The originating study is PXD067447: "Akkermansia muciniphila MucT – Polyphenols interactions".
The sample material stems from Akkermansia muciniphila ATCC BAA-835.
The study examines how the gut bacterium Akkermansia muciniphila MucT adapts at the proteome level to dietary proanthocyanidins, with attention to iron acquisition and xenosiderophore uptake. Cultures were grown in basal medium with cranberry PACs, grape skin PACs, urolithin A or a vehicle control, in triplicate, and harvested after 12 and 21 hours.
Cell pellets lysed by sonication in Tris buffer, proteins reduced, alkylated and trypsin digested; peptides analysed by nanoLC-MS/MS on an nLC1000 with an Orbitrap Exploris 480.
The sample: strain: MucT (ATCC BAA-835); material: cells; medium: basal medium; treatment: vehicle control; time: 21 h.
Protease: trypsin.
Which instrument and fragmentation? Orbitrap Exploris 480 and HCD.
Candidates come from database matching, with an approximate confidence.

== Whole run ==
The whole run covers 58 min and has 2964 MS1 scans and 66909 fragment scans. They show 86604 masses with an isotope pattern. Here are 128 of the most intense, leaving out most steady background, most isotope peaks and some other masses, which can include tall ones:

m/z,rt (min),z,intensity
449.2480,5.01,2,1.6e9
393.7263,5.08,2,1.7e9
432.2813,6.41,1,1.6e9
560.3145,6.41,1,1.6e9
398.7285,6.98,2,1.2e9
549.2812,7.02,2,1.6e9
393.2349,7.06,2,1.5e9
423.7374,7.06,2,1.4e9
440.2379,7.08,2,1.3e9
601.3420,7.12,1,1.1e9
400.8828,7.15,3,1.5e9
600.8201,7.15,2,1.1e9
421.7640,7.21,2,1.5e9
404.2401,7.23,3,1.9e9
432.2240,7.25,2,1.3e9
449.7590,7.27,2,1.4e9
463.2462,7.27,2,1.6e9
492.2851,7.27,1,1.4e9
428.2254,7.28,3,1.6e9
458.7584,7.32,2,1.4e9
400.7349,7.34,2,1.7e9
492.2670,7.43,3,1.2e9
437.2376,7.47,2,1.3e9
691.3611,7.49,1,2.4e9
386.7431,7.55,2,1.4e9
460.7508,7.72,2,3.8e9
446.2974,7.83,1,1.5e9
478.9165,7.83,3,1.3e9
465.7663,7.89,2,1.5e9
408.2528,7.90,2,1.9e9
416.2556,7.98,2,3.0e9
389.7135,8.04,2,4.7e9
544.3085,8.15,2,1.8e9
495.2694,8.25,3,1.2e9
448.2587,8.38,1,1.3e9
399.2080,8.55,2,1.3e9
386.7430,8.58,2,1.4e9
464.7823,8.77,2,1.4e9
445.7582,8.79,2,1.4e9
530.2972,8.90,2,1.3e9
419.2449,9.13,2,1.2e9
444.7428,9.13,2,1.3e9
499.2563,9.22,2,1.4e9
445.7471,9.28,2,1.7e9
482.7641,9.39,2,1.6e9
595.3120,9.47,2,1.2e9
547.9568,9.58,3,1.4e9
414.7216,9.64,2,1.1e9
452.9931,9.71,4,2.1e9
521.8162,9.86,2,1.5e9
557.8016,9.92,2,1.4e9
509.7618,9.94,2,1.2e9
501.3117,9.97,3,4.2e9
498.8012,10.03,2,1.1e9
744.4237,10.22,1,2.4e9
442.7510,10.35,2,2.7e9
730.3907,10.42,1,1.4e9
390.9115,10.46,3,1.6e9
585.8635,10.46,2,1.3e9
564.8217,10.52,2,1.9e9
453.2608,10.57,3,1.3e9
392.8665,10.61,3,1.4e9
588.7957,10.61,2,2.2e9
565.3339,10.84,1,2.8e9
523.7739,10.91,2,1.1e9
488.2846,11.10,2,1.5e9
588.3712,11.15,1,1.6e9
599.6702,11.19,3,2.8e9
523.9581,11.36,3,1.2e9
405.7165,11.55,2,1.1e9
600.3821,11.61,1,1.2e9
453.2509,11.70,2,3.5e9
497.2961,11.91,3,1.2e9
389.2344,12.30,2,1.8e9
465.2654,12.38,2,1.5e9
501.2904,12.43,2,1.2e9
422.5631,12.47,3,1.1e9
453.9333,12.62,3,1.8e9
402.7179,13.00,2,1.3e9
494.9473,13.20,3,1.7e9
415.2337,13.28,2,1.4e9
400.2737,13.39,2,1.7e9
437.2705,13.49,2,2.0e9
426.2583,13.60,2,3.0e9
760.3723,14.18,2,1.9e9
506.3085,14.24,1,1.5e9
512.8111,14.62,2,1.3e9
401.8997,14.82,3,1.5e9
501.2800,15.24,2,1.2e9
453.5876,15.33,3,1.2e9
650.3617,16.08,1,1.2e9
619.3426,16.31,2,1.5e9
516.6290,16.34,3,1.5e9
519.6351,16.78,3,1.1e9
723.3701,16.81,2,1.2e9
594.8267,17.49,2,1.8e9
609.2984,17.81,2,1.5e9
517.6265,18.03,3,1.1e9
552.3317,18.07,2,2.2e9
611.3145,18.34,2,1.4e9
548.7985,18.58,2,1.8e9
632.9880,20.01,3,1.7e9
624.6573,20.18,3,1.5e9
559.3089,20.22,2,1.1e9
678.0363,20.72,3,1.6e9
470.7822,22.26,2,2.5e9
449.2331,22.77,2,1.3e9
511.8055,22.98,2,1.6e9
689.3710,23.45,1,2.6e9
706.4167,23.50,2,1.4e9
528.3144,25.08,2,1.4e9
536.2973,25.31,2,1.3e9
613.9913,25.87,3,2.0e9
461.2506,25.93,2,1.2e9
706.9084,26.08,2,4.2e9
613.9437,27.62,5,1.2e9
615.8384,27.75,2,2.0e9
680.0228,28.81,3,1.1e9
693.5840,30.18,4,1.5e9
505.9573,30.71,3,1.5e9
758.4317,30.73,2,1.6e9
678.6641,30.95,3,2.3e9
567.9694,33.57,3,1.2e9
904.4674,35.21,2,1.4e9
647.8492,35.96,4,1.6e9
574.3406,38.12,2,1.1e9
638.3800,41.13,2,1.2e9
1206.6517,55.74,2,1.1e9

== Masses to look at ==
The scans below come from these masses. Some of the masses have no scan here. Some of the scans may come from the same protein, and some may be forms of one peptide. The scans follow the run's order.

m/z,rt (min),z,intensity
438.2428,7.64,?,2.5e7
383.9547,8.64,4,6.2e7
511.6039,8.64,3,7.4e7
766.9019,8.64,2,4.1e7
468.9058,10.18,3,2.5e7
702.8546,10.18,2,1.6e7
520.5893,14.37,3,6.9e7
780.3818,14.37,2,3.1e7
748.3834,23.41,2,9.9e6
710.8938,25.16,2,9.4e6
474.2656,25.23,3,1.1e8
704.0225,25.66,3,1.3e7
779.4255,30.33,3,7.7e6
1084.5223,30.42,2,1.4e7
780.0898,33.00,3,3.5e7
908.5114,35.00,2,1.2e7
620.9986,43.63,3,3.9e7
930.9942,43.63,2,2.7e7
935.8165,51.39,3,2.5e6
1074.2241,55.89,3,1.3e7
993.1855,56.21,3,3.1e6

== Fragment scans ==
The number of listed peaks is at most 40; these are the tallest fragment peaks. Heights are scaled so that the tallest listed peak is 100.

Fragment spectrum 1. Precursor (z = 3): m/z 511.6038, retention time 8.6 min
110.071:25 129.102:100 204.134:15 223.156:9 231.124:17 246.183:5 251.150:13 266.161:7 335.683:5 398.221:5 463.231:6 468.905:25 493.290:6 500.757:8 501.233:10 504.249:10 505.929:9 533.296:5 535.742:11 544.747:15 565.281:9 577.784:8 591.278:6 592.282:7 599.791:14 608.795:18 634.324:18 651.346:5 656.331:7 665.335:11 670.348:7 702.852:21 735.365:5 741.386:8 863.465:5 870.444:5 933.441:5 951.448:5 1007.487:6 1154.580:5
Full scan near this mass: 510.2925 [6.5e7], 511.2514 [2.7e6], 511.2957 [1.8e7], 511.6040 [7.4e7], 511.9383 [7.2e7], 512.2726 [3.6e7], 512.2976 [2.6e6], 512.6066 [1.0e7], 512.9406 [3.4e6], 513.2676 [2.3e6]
Call: KHLFHEAHESLKG (high)
Source protein: Transporter, hydrophobe/amphiphile efflux-1 (HAE1) family (Amuc_2042, B2UP81)
Annotated peaks:
110.071 25 immonium H
129.102 100 n/a
204.134 15 y(2)
223.156 9 HL-CO internal
231.124 17 n/a
246.183 5 n/a
251.150 13 HL internal
266.161 7 b(2)
335.683 5 y(6)++
398.221 5 HLF internal
463.231 6 n/a
468.905 25 y(12)+++
493.290 6 n/a
500.757 8 b(8)++
501.233 10 n/a
504.249 10 y(9)++
505.929 9 prec-NH3+++
533.296 5 y(5)
535.742 11 n/a
544.747 15 n/a
565.281 9 b(9)++
577.784 8 y(10)++
591.278 6 n/a
592.282 7 n/a
599.791 14 b(10)-H2O++
608.795 18 b(10)++
634.324 18 y(11)++
651.346 5 n/a
656.331 7 b(11)-H2O++
665.335 11 b(11)++
670.348 7 y(6)
702.852 21 y(12)++
735.365 5 n/a
741.386 8 y(7)
863.465 5 b(7)
870.444 5 y(8)
933.441 5 n/a
951.448 5 n/a
1007.487 6 y(9)
1154.580 5 y(10)

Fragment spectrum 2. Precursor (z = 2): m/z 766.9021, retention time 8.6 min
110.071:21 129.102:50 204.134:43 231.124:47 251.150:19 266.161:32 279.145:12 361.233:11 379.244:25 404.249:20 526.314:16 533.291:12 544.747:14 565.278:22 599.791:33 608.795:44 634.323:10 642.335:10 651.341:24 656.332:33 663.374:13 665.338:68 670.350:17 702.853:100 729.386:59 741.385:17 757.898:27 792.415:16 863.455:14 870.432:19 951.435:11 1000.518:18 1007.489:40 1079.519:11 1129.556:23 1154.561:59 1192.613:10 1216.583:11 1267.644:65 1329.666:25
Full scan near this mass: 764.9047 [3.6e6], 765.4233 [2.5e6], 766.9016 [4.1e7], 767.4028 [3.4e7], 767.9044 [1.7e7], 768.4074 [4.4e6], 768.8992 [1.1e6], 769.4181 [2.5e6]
Same neutral mass as scan 1, at another charge and at about the same time. The peaks in common include scan 1's y(5), y(6), y(7), y(8), y(9), y(10), y(11)++ and y(12)++.
Call: KHLFHEAHESLKG (high)
Source protein: Transporter, hydrophobe/amphiphile efflux-1 (HAE1) family (Amuc_2042, B2UP81)
Annotated peaks:
110.071 21 immonium H
129.102 50 n/a
204.134 43 y(2)
231.124 47 n/a
251.150 19 HL internal
266.161 32 b(2)
279.145 12 n/a
361.233 11 b(3)-H2O
379.244 25 b(3)
404.249 20 y(4)
526.314 16 b(4)
533.291 12 y(5)
544.747 14 n/a
565.278 22 b(9)++
599.791 33 b(10)-H2O++
608.795 44 b(10)++
634.323 10 y(11)++
642.335 10 n/a
651.341 24 n/a
656.332 33 b(11)-H2O++
663.374 13 b(5)
665.338 68 b(11)++
670.350 17 y(6)
702.853 100 y(12)++
729.386 59 b(12)++
741.385 17 y(7)
757.898 27 prec-H2O++
792.415 16 b(6)
863.455 14 b(7)
870.432 19 y(8)
951.435 11 n/a
1000.518 18 b(8)
1007.489 40 y(9)
1079.519 11 n/a
1129.556 23 b(9)
1154.561 59 y(10)
1192.613 10 n/a
1216.583 11 b(10)
1267.644 65 y(11)
1329.666 25 b(11)

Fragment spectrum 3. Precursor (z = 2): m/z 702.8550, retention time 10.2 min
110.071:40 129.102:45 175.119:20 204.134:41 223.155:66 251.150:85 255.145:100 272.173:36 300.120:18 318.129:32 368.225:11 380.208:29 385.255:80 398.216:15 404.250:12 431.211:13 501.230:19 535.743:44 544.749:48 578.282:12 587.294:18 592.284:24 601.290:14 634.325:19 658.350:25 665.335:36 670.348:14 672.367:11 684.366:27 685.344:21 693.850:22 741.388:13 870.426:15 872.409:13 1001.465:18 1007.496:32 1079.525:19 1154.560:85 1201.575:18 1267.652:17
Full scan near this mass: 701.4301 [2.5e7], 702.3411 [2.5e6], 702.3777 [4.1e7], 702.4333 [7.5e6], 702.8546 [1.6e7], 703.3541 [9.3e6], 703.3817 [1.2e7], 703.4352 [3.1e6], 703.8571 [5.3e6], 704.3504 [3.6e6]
Against scan 1, this peptide measures about 128.09 Da lighter. Shared peaks include that scan's y(2), y(6), y(7), y(8), y(9), y(10) and y(11)++. Shifted by that mass, divided by the ion's charge: that scan's b(9)++ to 501.230 (b(8)++ here), b(10)++ to 544.749 (b(9)++ here), b(11)++ to 601.290 (b(10)++ here).
Call: HLFHEAHESLKG (high)
Source protein: Transporter, hydrophobe/amphiphile efflux-1 (HAE1) family (Amuc_2042, B2UP81)
Annotated peaks:
110.071 40 immonium H
129.102 45 n/a
175.119 20 n/a
204.134 41 y(2)
223.155 66 a(2)
251.150 85 b(2)
255.145 100 n/a
272.173 36 n/a
300.120 18 n/a
318.129 32 n/a
368.225 11 n/a
380.208 29 b(3)-H2O
385.255 80 n/a
398.216 15 b(3)
404.250 12 y(4)
431.211 13 n/a
501.230 19 b(8)++
535.743 44 b(9)-H2O++
544.749 48 b(9)++
578.282 12 n/a
587.294 18 n/a
592.284 24 b(10)-H2O++
601.290 14 b(10)++
634.325 19 y(11)++
658.350 25 n/a
665.335 36 b(11)++
670.348 14 y(6)
672.367 11 n/a
684.366 27 n/a
685.344 21 n/a
693.850 22 prec-H2O++
741.388 13 y(7)
870.426 15 y(8)
872.409 13 b(7)
1001.465 18 b(8)
1007.496 32 y(9)
1079.525 19 n/a
1154.560 85 y(10)
1201.575 18 b(10)
1267.652 17 y(11)

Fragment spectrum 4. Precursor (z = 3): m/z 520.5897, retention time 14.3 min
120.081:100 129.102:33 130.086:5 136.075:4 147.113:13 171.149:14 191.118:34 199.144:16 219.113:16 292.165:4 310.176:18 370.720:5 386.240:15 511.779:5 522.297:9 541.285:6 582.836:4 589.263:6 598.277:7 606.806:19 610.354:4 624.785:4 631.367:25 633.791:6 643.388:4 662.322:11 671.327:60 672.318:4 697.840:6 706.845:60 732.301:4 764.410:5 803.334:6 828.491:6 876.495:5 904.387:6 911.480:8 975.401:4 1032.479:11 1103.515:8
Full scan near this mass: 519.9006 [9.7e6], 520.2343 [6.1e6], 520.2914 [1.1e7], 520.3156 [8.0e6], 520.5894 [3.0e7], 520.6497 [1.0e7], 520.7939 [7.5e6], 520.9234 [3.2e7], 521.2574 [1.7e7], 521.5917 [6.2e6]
Call: FAEMAREDATKYK (high)
Source protein: Carboxyl-terminal protease (Amuc_1631, B2UM07)
Annotated peaks:
120.081 100 immonium F
129.102 33 y(1)-H2O
130.086 5 y(1)-NH3
136.075 4 immonium Y
147.113 13 y(1)
171.149 14 n/a
191.118 34 a(2)
199.144 16 n/a
219.113 16 b(2)
292.165 4 y(2)-H2O
310.176 18 y(2)
370.720 5 n/a
386.240 15 n/a
511.779 5 n/a
522.297 9 y(4)-NH3
541.285 6 y(9)++
582.836 4 n/a
589.263 6 n/a
598.277 7 n/a
606.806 19 y(10)++
610.354 4 y(5)
624.785 4 n/a
631.367 25 n/a
633.791 6 n/a
643.388 4 n/a
662.322 11 y(11)-H2O++
671.327 60 y(11)++
672.318 4 n/a
697.840 6 y(12)-H2O++
706.845 60 y(12)++
732.301 4 n/a
764.410 5 n/a
803.334 6 n/a
828.491 6 n/a
876.495 5 n/a
904.387 6 n/a
911.480 8 n/a
975.401 4 n/a
1032.479 11 n/a
1103.515 8 n/a

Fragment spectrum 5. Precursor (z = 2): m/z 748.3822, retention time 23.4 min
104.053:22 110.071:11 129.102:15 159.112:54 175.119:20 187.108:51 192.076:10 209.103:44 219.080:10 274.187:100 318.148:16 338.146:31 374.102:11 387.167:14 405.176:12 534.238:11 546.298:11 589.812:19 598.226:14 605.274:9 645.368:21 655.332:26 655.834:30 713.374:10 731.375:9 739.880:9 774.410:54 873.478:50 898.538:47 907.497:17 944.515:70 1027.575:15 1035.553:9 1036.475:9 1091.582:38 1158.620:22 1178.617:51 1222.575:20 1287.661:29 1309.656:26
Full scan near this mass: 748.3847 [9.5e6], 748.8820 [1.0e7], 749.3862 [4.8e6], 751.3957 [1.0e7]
Call: SVMSFAVEQKDVR (high)
Source protein: Transporter, hydrophobe/amphiphile efflux-1 (HAE1) family (Amuc_2042, B2UP81)
Annotated peaks:
104.053 22 immonium M
110.071 11 n/a
129.102 15 n/a
159.112 54 a(2)
175.119 20 y(1)
187.108 51 b(2)
192.076 10 n/a
209.103 44 n/a
219.080 10 MS internal
274.187 100 y(2)
318.148 16 b(3)
338.146 31 n/a
374.102 11 n/a
387.167 14 b(4)-H2O
405.176 12 b(4)
534.238 11 b(5)-H2O
546.298 11 y(9)++
589.812 19 y(10)++
598.226 14 n/a
605.274 9 b(6)-H2O
645.368 21 y(5)
655.332 26 y(11)++
655.834 30 y(11)++ M+1
713.374 10 n/a
731.375 9 n/a
739.880 9 n/a
774.410 54 y(6)
873.478 50 y(7)
898.538 47 n/a
907.497 17 n/a
944.515 70 y(8)
1027.575 15 n/a
1035.553 9 n/a
1036.475 9 n/a
1091.582 38 y(9)
1158.620 22 n/a
1178.617 51 y(10)
1222.575 20 b(11)
1287.661 29 n/a
1309.656 26 y(11)

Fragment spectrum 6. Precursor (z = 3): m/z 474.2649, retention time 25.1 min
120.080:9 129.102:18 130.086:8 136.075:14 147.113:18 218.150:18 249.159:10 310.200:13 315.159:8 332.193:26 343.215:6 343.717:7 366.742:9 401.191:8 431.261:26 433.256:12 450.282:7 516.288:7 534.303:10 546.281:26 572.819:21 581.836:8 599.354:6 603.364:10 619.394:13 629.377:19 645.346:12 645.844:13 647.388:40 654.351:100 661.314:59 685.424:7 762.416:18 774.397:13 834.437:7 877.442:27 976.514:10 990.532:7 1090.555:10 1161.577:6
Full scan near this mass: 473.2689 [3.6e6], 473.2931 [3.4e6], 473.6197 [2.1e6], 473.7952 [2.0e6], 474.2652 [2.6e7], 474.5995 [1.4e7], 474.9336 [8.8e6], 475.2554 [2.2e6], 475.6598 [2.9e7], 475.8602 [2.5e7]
Call: IYRLTLDDVNAK (high)
Source protein: Carboxyl-terminal protease (Amuc_1631, B2UM07)
Annotated peaks:
120.080 9 n/a
129.102 18 y(1)-H2O
130.086 8 y(1)-NH3
136.075 14 immonium Y
147.113 18 y(1)
218.150 18 y(2)
249.159 10 a(2)
310.200 13 n/a
315.159 8 n/a
332.193 26 y(3)
343.215 6 n/a
343.717 7 n/a
366.742 9 n/a
401.191 8 n/a
431.261 26 y(4)
433.256 12 b(3)
450.282 7 n/a
516.288 7 n/a
534.303 10 YRLT internal
546.281 26 n/a
572.819 21 y(10)++
581.836 8 n/a
599.354 6 n/a
603.364 10 n/a
619.394 13 a(5)
629.377 19 b(5)-H2O
645.346 12 y(11)-H2O++
645.844 13 y(11)-NH3++
647.388 40 b(5)
654.351 100 y(11)++
661.314 59 y(6)
685.424 7 n/a
762.416 18 n/a
774.397 13 y(7)
834.437 7 n/a
877.442 27 n/a
976.514 10 n/a
990.532 7 b(8)
1090.555 10 n/a
1161.577 6 n/a

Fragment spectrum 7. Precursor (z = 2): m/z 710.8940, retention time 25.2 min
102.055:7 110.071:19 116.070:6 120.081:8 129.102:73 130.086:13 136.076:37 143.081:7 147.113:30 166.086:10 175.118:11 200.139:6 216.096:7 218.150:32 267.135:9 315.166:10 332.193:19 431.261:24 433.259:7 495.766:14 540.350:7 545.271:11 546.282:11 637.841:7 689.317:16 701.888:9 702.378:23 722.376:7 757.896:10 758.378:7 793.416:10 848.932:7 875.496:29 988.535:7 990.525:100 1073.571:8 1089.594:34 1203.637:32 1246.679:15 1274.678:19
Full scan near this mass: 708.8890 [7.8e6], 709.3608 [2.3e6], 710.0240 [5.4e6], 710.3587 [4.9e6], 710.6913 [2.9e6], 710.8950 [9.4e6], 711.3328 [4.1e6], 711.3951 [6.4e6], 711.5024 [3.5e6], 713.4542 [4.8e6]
The same neutral mass as scan 6, in a different charge state and at about the same time. Shared peaks include that scan's b(3), b(8), y(1), y(2), y(3) and y(4).
Call: IYRLTLDDVNAK (high)
Source protein: Carboxyl-terminal protease (Amuc_1631, B2UM07)
Annotated peaks:
102.055 7 n/a
110.071 19 n/a
116.070 6 n/a
120.081 8 n/a
129.102 73 y(1)-H2O
130.086 13 y(1)-NH3
136.076 37 immonium Y
143.081 7 n/a
147.113 30 y(1)
166.086 10 n/a
175.118 11 n/a
200.139 6 y(2)-H2O
216.096 7 n/a
218.150 32 y(2)
267.135 9 n/a
315.166 10 y(3)-NH3
332.193 19 y(3)
431.261 24 y(4)
433.259 7 b(3)
495.766 14 b(8)++
540.350 7 n/a
545.271 11 n/a
546.282 11 n/a
637.841 7 b(11)++
689.317 16 n/a
701.888 9 prec-H2O++
702.378 23 prec-NH3++
722.376 7 n/a
757.896 10 n/a
758.378 7 n/a
793.416 10 n/a
848.932 7 n/a
875.496 29 b(7)
988.535 7 y(9)
990.525 100 b(8)
1073.571 8 n/a
1089.594 34 b(9)
1203.637 32 b(10)
1246.679 15 a(11)
1274.678 19 b(11)

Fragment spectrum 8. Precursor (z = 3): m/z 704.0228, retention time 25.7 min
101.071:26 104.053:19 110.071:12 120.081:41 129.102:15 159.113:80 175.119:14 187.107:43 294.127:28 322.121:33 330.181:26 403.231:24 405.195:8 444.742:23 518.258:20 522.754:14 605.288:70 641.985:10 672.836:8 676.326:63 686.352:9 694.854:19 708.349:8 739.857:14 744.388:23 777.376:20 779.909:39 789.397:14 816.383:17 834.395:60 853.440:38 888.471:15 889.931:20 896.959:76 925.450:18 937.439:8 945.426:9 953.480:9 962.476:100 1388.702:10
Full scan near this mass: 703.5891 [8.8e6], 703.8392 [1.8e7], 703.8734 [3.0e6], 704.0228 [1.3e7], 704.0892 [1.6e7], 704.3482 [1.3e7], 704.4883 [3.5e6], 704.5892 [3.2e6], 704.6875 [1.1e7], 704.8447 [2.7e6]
Relative to scan 5, this peptide measures about 614.30 Da heavier. Recurring here: that scan's b(2). Shifted by that mass, divided by the ion's charge: that scan's y(1) to 789.397 (y(6) here), y(2) to 888.471 (y(7) here), y(6) to 1388.702 (y(11) here), y(10)++ to 896.959 (y(15)++ here), y(11)++ to 962.476 (y(16)++ here).
Call: SVMSFAVEQKDVRLDEEK (fairly high)
Source protein: Transporter, hydrophobe/amphiphile efflux-1 (HAE1) family (Amuc_2042, B2UP81)
Annotated peaks:
101.071 26 immonium Q
104.053 19 immonium M
110.071 12 n/a
120.081 41 immonium F
129.102 15 y(1)-H2O
159.113 80 a(2)
175.119 14 n/a
187.107 43 b(2)
294.127 28 n/a
322.121 33 n/a
330.181 26 n/a
403.231 24 n/a
405.195 8 y(3)
444.742 23 y(7)++
518.258 20 n/a
522.754 14 n/a
605.288 70 n/a
641.985 10 y(16)+++
672.836 8 n/a
676.326 63 n/a
686.352 9 n/a
694.854 19 y(11)++
708.349 8 n/a
739.857 14 n/a
744.388 23 y(12)++
777.376 20 n/a
779.909 39 y(13)++
789.397 14 y(6)
816.383 17 n/a
834.395 60 n/a
853.440 38 b(15)++
888.471 15 y(7)
889.931 20 n/a
896.959 76 y(15)++
925.450 18 n/a
937.439 8 n/a
945.426 9 n/a
953.480 9 y(16)-H2O++
962.476 100 y(16)++
1388.702 10 y(11)

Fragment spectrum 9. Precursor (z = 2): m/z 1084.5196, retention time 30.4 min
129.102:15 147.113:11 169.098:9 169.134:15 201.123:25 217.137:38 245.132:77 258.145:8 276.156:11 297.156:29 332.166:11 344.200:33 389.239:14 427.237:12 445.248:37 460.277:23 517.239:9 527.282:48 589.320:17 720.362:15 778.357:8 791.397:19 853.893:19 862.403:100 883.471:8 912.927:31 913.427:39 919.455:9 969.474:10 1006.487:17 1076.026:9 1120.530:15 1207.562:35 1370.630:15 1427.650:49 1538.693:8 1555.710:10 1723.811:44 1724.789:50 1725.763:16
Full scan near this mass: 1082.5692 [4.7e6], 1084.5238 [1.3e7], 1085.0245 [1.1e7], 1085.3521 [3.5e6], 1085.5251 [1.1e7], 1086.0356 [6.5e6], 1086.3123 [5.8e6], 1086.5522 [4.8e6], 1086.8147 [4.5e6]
Call: LMVTPAQGYSNSQAMEALEK (high)
Source protein: Transporter, hydrophobe/amphiphile efflux-1 (HAE1) family (Amuc_2042, B2UP81)
Annotated peaks:
129.102 15 y(1)-H2O
147.113 11 y(1)
169.098 9 PA internal
169.134 15 n/a
201.123 25 VT internal
217.137 38 a(2)
245.132 77 b(2)
258.145 8 y(2)-H2O
276.156 11 y(2)
297.156 29 PAQ internal
332.166 11 MVT internal
344.200 33 b(3)
389.239 14 y(3)
427.237 12 b(4)-H2O
445.248 37 b(4)
460.277 23 y(4)
517.239 9 PAQGY internal
527.282 48 n/a
589.320 17 y(5)
720.362 15 y(6)
778.357 8 y(14)++
791.397 19 y(7)
853.893 19 y(16)-NH3++
862.403 100 y(16)++
883.471 8 n/a
912.927 31 y(17)++
913.427 39 y(17)++ M+1
919.455 9 y(8)
969.474 10 n/a
1006.487 17 y(9)
1076.026 9 n/a
1120.530 15 y(10)
1207.562 35 y(11)
1370.630 15 y(12)
1427.650 49 y(13)
1538.693 8 y(14)-NH3
1555.710 10 y(14)
1723.811 44 y(16)
1724.789 50 n/a
1725.763 16 n/a

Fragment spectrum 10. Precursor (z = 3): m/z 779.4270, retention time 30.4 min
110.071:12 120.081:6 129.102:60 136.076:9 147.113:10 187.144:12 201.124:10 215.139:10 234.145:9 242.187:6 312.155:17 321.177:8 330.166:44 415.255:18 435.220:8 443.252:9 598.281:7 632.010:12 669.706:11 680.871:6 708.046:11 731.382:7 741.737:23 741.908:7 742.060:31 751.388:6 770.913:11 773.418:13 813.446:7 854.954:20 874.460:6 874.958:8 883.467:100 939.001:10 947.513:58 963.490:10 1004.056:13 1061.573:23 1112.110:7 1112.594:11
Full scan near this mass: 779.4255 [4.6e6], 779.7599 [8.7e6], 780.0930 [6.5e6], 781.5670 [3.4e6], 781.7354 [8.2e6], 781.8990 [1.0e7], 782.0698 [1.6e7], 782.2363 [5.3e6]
Call: ITDIKGPEFLLRQNLYNSSK (high)
Source protein: Transporter, hydrophobe/amphiphile efflux-1 (HAE1) family (Amuc_2042, B2UP81)
Annotated peaks:
110.071 12 n/a
120.081 6 immonium F
129.102 60 y(1)-H2O
136.076 9 immonium Y
147.113 10 y(1)
187.144 12 a(2)
201.124 10 n/a
215.139 10 b(2)
234.145 9 y(2)
242.187 6 IK internal
312.155 17 b(3)-H2O
321.177 8 y(3)
330.166 44 b(3)
415.255 18 a(4)
435.220 8 y(4)
443.252 9 b(4)
598.281 7 y(5)
632.010 12 n/a
669.706 11 y(17)+++
680.871 6 n/a
708.046 11 y(18)+++
731.382 7 n/a
741.737 23 n/a
741.908 7 y(12)++
742.060 31 n/a
751.388 6 n/a
770.913 11 n/a
773.418 13 prec-H2O+++
813.446 7 b(14)++
854.954 20 y(14)++
874.460 6 y(15)-H2O++
874.958 8 y(15)-NH3++
883.467 100 y(15)++
939.001 10 y(16)-NH3++
947.513 58 y(16)++
963.490 10 n/a
1004.056 13 y(17)++
1061.573 23 y(18)++
1112.110 7 n/a
1112.594 11 n/a

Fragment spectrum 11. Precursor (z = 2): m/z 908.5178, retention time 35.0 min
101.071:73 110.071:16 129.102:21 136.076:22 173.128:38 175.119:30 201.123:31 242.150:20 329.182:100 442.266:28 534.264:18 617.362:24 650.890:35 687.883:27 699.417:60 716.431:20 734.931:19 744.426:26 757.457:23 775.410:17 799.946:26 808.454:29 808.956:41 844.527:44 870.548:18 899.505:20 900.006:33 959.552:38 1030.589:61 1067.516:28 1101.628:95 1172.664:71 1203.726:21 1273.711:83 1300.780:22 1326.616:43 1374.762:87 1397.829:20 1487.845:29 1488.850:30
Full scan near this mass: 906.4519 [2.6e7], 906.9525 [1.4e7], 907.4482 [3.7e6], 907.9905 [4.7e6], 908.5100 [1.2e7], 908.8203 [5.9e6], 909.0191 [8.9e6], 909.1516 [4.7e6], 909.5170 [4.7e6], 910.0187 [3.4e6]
Call: SLQLTTAAADKVSELIR (high)
Source protein: Transporter, hydrophobe/amphiphile efflux-1 (HAE1) family (Amuc_2042, B2UP81)
Annotated peaks:
101.071 73 immonium Q
110.071 16 n/a
129.102 21 n/a
136.076 22 n/a
173.128 38 a(2)
175.119 30 y(1)
201.123 31 b(2)
242.150 20 LQ internal
329.182 100 b(3)
442.266 28 b(4)
534.264 18 n/a
617.362 24 y(5)
650.890 35 n/a
687.883 27 y(13)++
699.417 60 n/a
716.431 20 y(6)
734.931 19 n/a
744.426 26 y(14)++
757.457 23 n/a
775.410 17 n/a
799.946 26 y(15)-NH3++
808.454 29 y(15)++
808.956 41 y(15)++ M+1
844.527 44 y(7)
870.548 18 n/a
899.505 20 prec-H2O++
900.006 33 prec-NH3++
959.552 38 y(8)
1030.589 61 y(9)
1067.516 28 n/a
1101.628 95 y(10)
1172.664 71 y(11)
1203.726 21 n/a
1273.711 83 y(12)
1300.780 22 n/a
1326.616 43 n/a
1374.762 87 y(13)
1397.829 20 n/a
1487.845 29 y(14)
1488.850 30 y(14) M+1
Looks chimeric with: YRVDGALYEMQPPPVHLSVPVISR/3 at m/z 908.48, with b(4) 534.264, y(7) 757.457, b(7) 775.410, b(9) 1067.516, y(11) 1203.726, y(12) 1300.780, b(11) 1326.616, y(13) 1397.829

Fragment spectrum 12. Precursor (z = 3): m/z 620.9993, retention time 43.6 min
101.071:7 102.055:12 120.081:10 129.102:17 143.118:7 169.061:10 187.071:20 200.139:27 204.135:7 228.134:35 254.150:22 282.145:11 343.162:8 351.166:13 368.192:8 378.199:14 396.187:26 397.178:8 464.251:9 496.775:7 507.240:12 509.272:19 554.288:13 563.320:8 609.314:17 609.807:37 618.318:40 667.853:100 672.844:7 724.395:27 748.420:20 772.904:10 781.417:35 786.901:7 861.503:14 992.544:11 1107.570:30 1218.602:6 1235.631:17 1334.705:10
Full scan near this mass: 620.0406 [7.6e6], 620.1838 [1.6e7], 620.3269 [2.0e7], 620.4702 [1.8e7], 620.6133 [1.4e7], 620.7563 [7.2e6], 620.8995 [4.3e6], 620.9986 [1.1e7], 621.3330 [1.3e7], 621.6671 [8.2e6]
Call: EGINIVQDMLKLESSGK (high)
Source protein: Carboxyl-terminal protease (Amuc_1631, B2UM07)
Annotated peaks:
101.071 7 immonium Q
102.055 12 a(1)
120.081 10 n/a
129.102 17 y(1)-H2O
143.118 7 n/a
169.061 10 b(2)-H2O
187.071 20 b(2)
200.139 27 IN-CO internal
204.135 7 y(2)
228.134 35 IN internal
254.150 22 n/a
282.145 11 b(3)-H2O
343.162 8 VQD internal
351.166 13 n/a
368.192 8 n/a
378.199 14 y(4)
396.187 26 b(4)-H2O
397.178 8 n/a
464.251 9 n/a
496.775 7 y(9)++
507.240 12 y(5)
509.272 19 b(5)-H2O
554.288 13 y(10)++
563.320 8 n/a
609.314 17 n/a
609.807 37 y(11)-NH3++
618.318 40 y(11)++
667.853 100 y(12)++
672.844 7 n/a
724.395 27 y(13)++
748.420 20 y(7)
772.904 10 y(14)-NH3++
781.417 35 y(14)++
786.901 7 n/a
861.503 14 y(8)
992.544 11 y(9)
1107.570 30 y(10)
1218.602 6 y(11)-NH3
1235.631 17 y(11)
1334.705 10 y(12)

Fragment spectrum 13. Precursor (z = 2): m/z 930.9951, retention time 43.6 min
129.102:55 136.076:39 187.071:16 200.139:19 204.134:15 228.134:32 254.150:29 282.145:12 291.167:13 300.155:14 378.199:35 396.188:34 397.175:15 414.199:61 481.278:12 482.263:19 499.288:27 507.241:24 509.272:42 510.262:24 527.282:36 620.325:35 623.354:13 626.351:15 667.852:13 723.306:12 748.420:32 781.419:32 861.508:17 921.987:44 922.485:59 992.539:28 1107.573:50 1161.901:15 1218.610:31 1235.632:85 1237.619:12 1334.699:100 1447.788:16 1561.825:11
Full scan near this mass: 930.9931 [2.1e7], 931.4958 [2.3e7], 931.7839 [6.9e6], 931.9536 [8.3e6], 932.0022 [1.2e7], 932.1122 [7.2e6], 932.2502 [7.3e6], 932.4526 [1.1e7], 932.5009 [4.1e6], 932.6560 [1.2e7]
Same neutral mass as scan 12, in a different charge state and at about the same time. Recurring here: scan 12's y(7), y(8), y(9), y(10), y(11), y(12), y(12)++ and y(14)++.
Call: EGINIVQDMLKLESSGK (high)
Source protein: Carboxyl-terminal protease (Amuc_1631, B2UM07)
Annotated peaks:
129.102 55 y(1)-H2O
136.076 39 n/a
187.071 16 b(2)
200.139 19 IN-CO internal
204.134 15 y(2)
228.134 32 IN internal
254.150 29 n/a
282.145 12 b(3)-H2O
291.167 13 y(3)
300.155 14 b(3)
378.199 35 y(4)
396.188 34 b(4)-H2O
397.175 15 b(4)-NH3
414.199 61 b(4)
481.278 12 n/a
482.263 19 n/a
499.288 27 a(5)
507.241 24 y(5)
509.272 42 b(5)-H2O
510.262 24 n/a
527.282 36 b(5)
620.325 35 y(6)
623.354 13 n/a
626.351 15 b(6)
667.852 13 y(12)++
723.306 12 n/a
748.420 32 y(7)
781.419 32 y(14)++
861.508 17 y(8)
921.987 44 prec-H2O++
922.485 59 prec-NH3++
992.539 28 y(9)
1107.573 50 y(10)
1161.901 15 n/a
1218.610 31 y(11)-NH3
1235.632 85 y(11)
1237.619 12 n/a
1334.699 100 y(12)
1447.788 16 y(13)
1561.825 11 y(14)

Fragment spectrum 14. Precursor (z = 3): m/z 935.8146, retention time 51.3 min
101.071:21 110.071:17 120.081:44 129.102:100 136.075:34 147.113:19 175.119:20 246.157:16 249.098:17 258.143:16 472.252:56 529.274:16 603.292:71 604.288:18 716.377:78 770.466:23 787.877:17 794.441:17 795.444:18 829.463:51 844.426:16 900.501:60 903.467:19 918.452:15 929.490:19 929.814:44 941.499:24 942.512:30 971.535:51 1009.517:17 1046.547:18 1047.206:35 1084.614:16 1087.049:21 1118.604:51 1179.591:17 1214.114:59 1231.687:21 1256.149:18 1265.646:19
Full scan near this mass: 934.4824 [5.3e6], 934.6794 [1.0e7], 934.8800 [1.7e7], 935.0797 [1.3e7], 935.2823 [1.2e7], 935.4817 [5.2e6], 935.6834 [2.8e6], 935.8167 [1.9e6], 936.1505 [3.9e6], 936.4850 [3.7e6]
Call: KIPNGFLPDEDQGYLFAALIMPEAR (fairly high)
Source protein: Transporter, hydrophobe/amphiphile efflux-1 (HAE1) family (Amuc_2042, B2UP81)
Annotated peaks:
101.071 21 immonium Q
110.071 17 n/a
120.081 44 immonium F
129.102 100 n/a
136.075 34 immonium Y
147.113 19 n/a
175.119 20 y(1)
246.157 16 y(2)
249.098 17 n/a
258.143 16 n/a
472.252 56 y(4)
529.274 16 PNGFL internal
603.292 71 y(5)
604.288 18 n/a
716.377 78 y(6)
770.466 23 n/a
787.877 17 b(14)++
794.441 17 n/a
795.444 18 n/a
829.463 51 y(7)
844.426 16 b(15)++
900.501 60 y(8)
903.467 19 n/a
918.452 15 n/a
929.490 19 n/a
929.814 44 prec-H2O+++
941.499 24 n/a
942.512 30 n/a
971.535 51 y(9)
1009.517 17 n/a
1046.547 18 n/a
1047.206 35 n/a
1084.614 16 n/a
1087.049 21 n/a
1118.604 51 y(10)
1179.591 17 n/a
1214.114 59 n/a
1231.687 21 y(11)
1256.149 18 n/a
1265.646 19 n/a

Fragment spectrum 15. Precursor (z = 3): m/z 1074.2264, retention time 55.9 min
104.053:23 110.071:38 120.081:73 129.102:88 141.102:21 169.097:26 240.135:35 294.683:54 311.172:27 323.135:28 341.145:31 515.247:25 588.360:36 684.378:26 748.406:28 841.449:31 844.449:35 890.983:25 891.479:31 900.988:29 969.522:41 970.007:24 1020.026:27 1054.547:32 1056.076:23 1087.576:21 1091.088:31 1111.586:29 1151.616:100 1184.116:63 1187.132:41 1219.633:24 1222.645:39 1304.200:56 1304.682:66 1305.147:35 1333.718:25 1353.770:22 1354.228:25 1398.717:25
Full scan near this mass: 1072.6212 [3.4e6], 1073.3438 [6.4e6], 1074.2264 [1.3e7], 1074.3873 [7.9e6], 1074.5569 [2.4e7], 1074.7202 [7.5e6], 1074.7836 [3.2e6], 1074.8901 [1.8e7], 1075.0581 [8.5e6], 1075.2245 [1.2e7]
Call: DSGAIAVYAAPGSNAINTVDALVKLFEDRSR (low)
Source protein: Transporter, hydrophobe/amphiphile efflux-1 (HAE1) family (Amuc_2042, B2UP81), if the peptide is right
Annotated peaks:
104.053 23 n/a
110.071 38 n/a
120.081 73 immonium F
129.102 88 n/a
141.102 21 n/a
169.097 26 n/a
240.135 35 AAP internal
294.683 54 n/a
311.172 27 n/a
323.135 28 n/a
341.145 31 n/a
515.247 25 b(6)
588.360 36 n/a
684.378 26 n/a
748.406 28 n/a
841.449 31 n/a
844.449 35 n/a
890.983 25 n/a
891.479 31 n/a
900.988 29 n/a
969.522 41 n/a
970.007 24 n/a
1020.026 27 n/a
1054.547 32 n/a
1056.076 23 n/a
1087.576 21 n/a
1091.088 31 n/a
1111.586 29 n/a
1151.616 100 y(21)++
1184.116 63 n/a
1187.132 41 y(22)++
1219.633 24 n/a
1222.645 39 y(23)++
1304.200 56 n/a
1304.682 66 n/a
1305.147 35 n/a
1333.718 25 n/a
1353.770 22 n/a
1354.228 25 n/a
1398.717 25 n/a

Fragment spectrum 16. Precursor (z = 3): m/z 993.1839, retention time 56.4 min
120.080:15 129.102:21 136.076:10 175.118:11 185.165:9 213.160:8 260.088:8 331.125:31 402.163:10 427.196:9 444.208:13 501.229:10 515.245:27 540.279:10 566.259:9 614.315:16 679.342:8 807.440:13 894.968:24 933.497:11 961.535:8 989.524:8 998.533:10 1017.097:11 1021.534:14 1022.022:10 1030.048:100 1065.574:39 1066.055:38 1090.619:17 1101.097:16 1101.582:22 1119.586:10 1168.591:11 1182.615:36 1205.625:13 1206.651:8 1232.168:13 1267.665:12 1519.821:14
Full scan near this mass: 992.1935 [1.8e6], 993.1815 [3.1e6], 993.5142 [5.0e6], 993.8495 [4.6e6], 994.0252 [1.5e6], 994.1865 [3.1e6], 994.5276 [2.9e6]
Call: DSGAIAVYAAPGSNAINTVDALVKLFEDR (high)
Source protein: Transporter, hydrophobe/amphiphile efflux-1 (HAE1) family (Amuc_2042, B2UP81)
Annotated peaks:
120.080 15 immonium F
129.102 21 n/a
136.076 10 immonium Y
175.118 11 y(1)
185.165 9 LV-CO internal
213.160 8 LV internal
260.088 8 b(3)
331.125 31 b(4)
402.163 10 y(3)-NH3
427.196 9 PGSNA internal
444.208 13 b(5)
501.229 10 n/a
515.245 27 b(6)
540.279 10 PGSNAI internal
566.259 9 y(4)
614.315 16 b(7)
679.342 8 y(5)
807.440 13 y(6)
894.968 24 n/a
933.497 11 n/a
961.535 8 n/a
989.524 8 n/a
998.533 10 n/a
1017.097 11 n/a
1021.534 14 y(19)-NH3++
1022.022 10 n/a
1030.048 100 y(19)++
1065.574 39 y(20)++
1066.055 38 n/a
1090.619 17 y(9)
1101.097 16 y(21)++
1101.582 22 n/a
1119.586 10 n/a
1168.591 11 n/a
1182.615 36 y(22)++
1205.625 13 n/a
1206.651 8 b(25)++
1232.168 13 y(23)++
1267.665 12 y(24)++
1519.821 14 y(13)

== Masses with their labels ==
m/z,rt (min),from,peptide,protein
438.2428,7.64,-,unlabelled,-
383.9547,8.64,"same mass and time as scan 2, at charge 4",KHLFHEAHESLKG,"Transporter, hydrophobe/amphiphile efflux-1 (HAE1) family (B2UP81)"
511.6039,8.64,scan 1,KHLFHEAHESLKG,"Transporter, hydrophobe/amphiphile efflux-1 (HAE1) family (B2UP81)"
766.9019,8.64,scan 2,KHLFHEAHESLKG,"Transporter, hydrophobe/amphiphile efflux-1 (HAE1) family (B2UP81)"
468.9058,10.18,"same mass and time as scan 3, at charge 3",HLFHEAHESLKG,"Transporter, hydrophobe/amphiphile efflux-1 (HAE1) family (B2UP81)"
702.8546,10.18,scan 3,HLFHEAHESLKG,"Transporter, hydrophobe/amphiphile efflux-1 (HAE1) family (B2UP81)"
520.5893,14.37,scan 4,FAEMAREDATKYK,Carboxyl-terminal protease (B2UM07)
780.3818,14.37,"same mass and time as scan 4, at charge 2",FAEMAREDATKYK,Carboxyl-terminal protease (B2UM07)
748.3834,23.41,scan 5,SVMSFAVEQKDVR,"Transporter, hydrophobe/amphiphile efflux-1 (HAE1) family (B2UP81)"
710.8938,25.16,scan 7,IYRLTLDDVNAK,Carboxyl-terminal protease (B2UM07)
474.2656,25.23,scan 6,IYRLTLDDVNAK,Carboxyl-terminal protease (B2UM07)
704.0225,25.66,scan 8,SVMSFAVEQKDVRLDEEK,"Transporter, hydrophobe/amphiphile efflux-1 (HAE1) family (B2UP81)"
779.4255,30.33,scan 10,ITDIKGPEFLLRQNLYNSSK,"Transporter, hydrophobe/amphiphile efflux-1 (HAE1) family (B2UP81)"
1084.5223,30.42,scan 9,LMVTPAQGYSNSQAMEALEK,"Transporter, hydrophobe/amphiphile efflux-1 (HAE1) family (B2UP81)"
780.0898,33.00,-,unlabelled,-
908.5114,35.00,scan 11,SLQLTTAAADKVSELIR,"Transporter, hydrophobe/amphiphile efflux-1 (HAE1) family (B2UP81)"
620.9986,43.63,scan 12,EGINIVQDMLKLESSGK,Carboxyl-terminal protease (B2UM07)
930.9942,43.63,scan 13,EGINIVQDMLKLESSGK,Carboxyl-terminal protease (B2UM07)
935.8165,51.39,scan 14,KIPNGFLPDEDQGYLFAALIMPEAR,"Transporter, hydrophobe/amphiphile efflux-1 (HAE1) family (B2UP81)"
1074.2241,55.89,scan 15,DSGAIAVYAAPGSNAINTVDALVKLFEDRSR (uncertain),"Transporter, hydrophobe/amphiphile efflux-1 (HAE1) family (B2UP81), if the peptide is right"
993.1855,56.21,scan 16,DSGAIAVYAAPGSNAINTVDALVKLFEDR,"Transporter, hydrophobe/amphiphile efflux-1 (HAE1) family (B2UP81)"

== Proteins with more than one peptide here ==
- Scans 1, 2, 3, 5, 8, 9, 10, 11, 14 and 16: 9 peptides of Transporter, hydrophobe/amphiphile efflux-1 (HAE1) family (Amuc_2042, B2UP81). These scans cover residues 285-313, 556-597, 721-738, 810-849 and 1059-1071 of its 1071 residues. Scan 15 may belong here too.
- Scans 4, 6, 7, 12 and 13: 3 peptides of Carboxyl-terminal protease (Amuc_1631, B2UM07). These scans cover residues 667-691 and 732-748 of its 748 residues.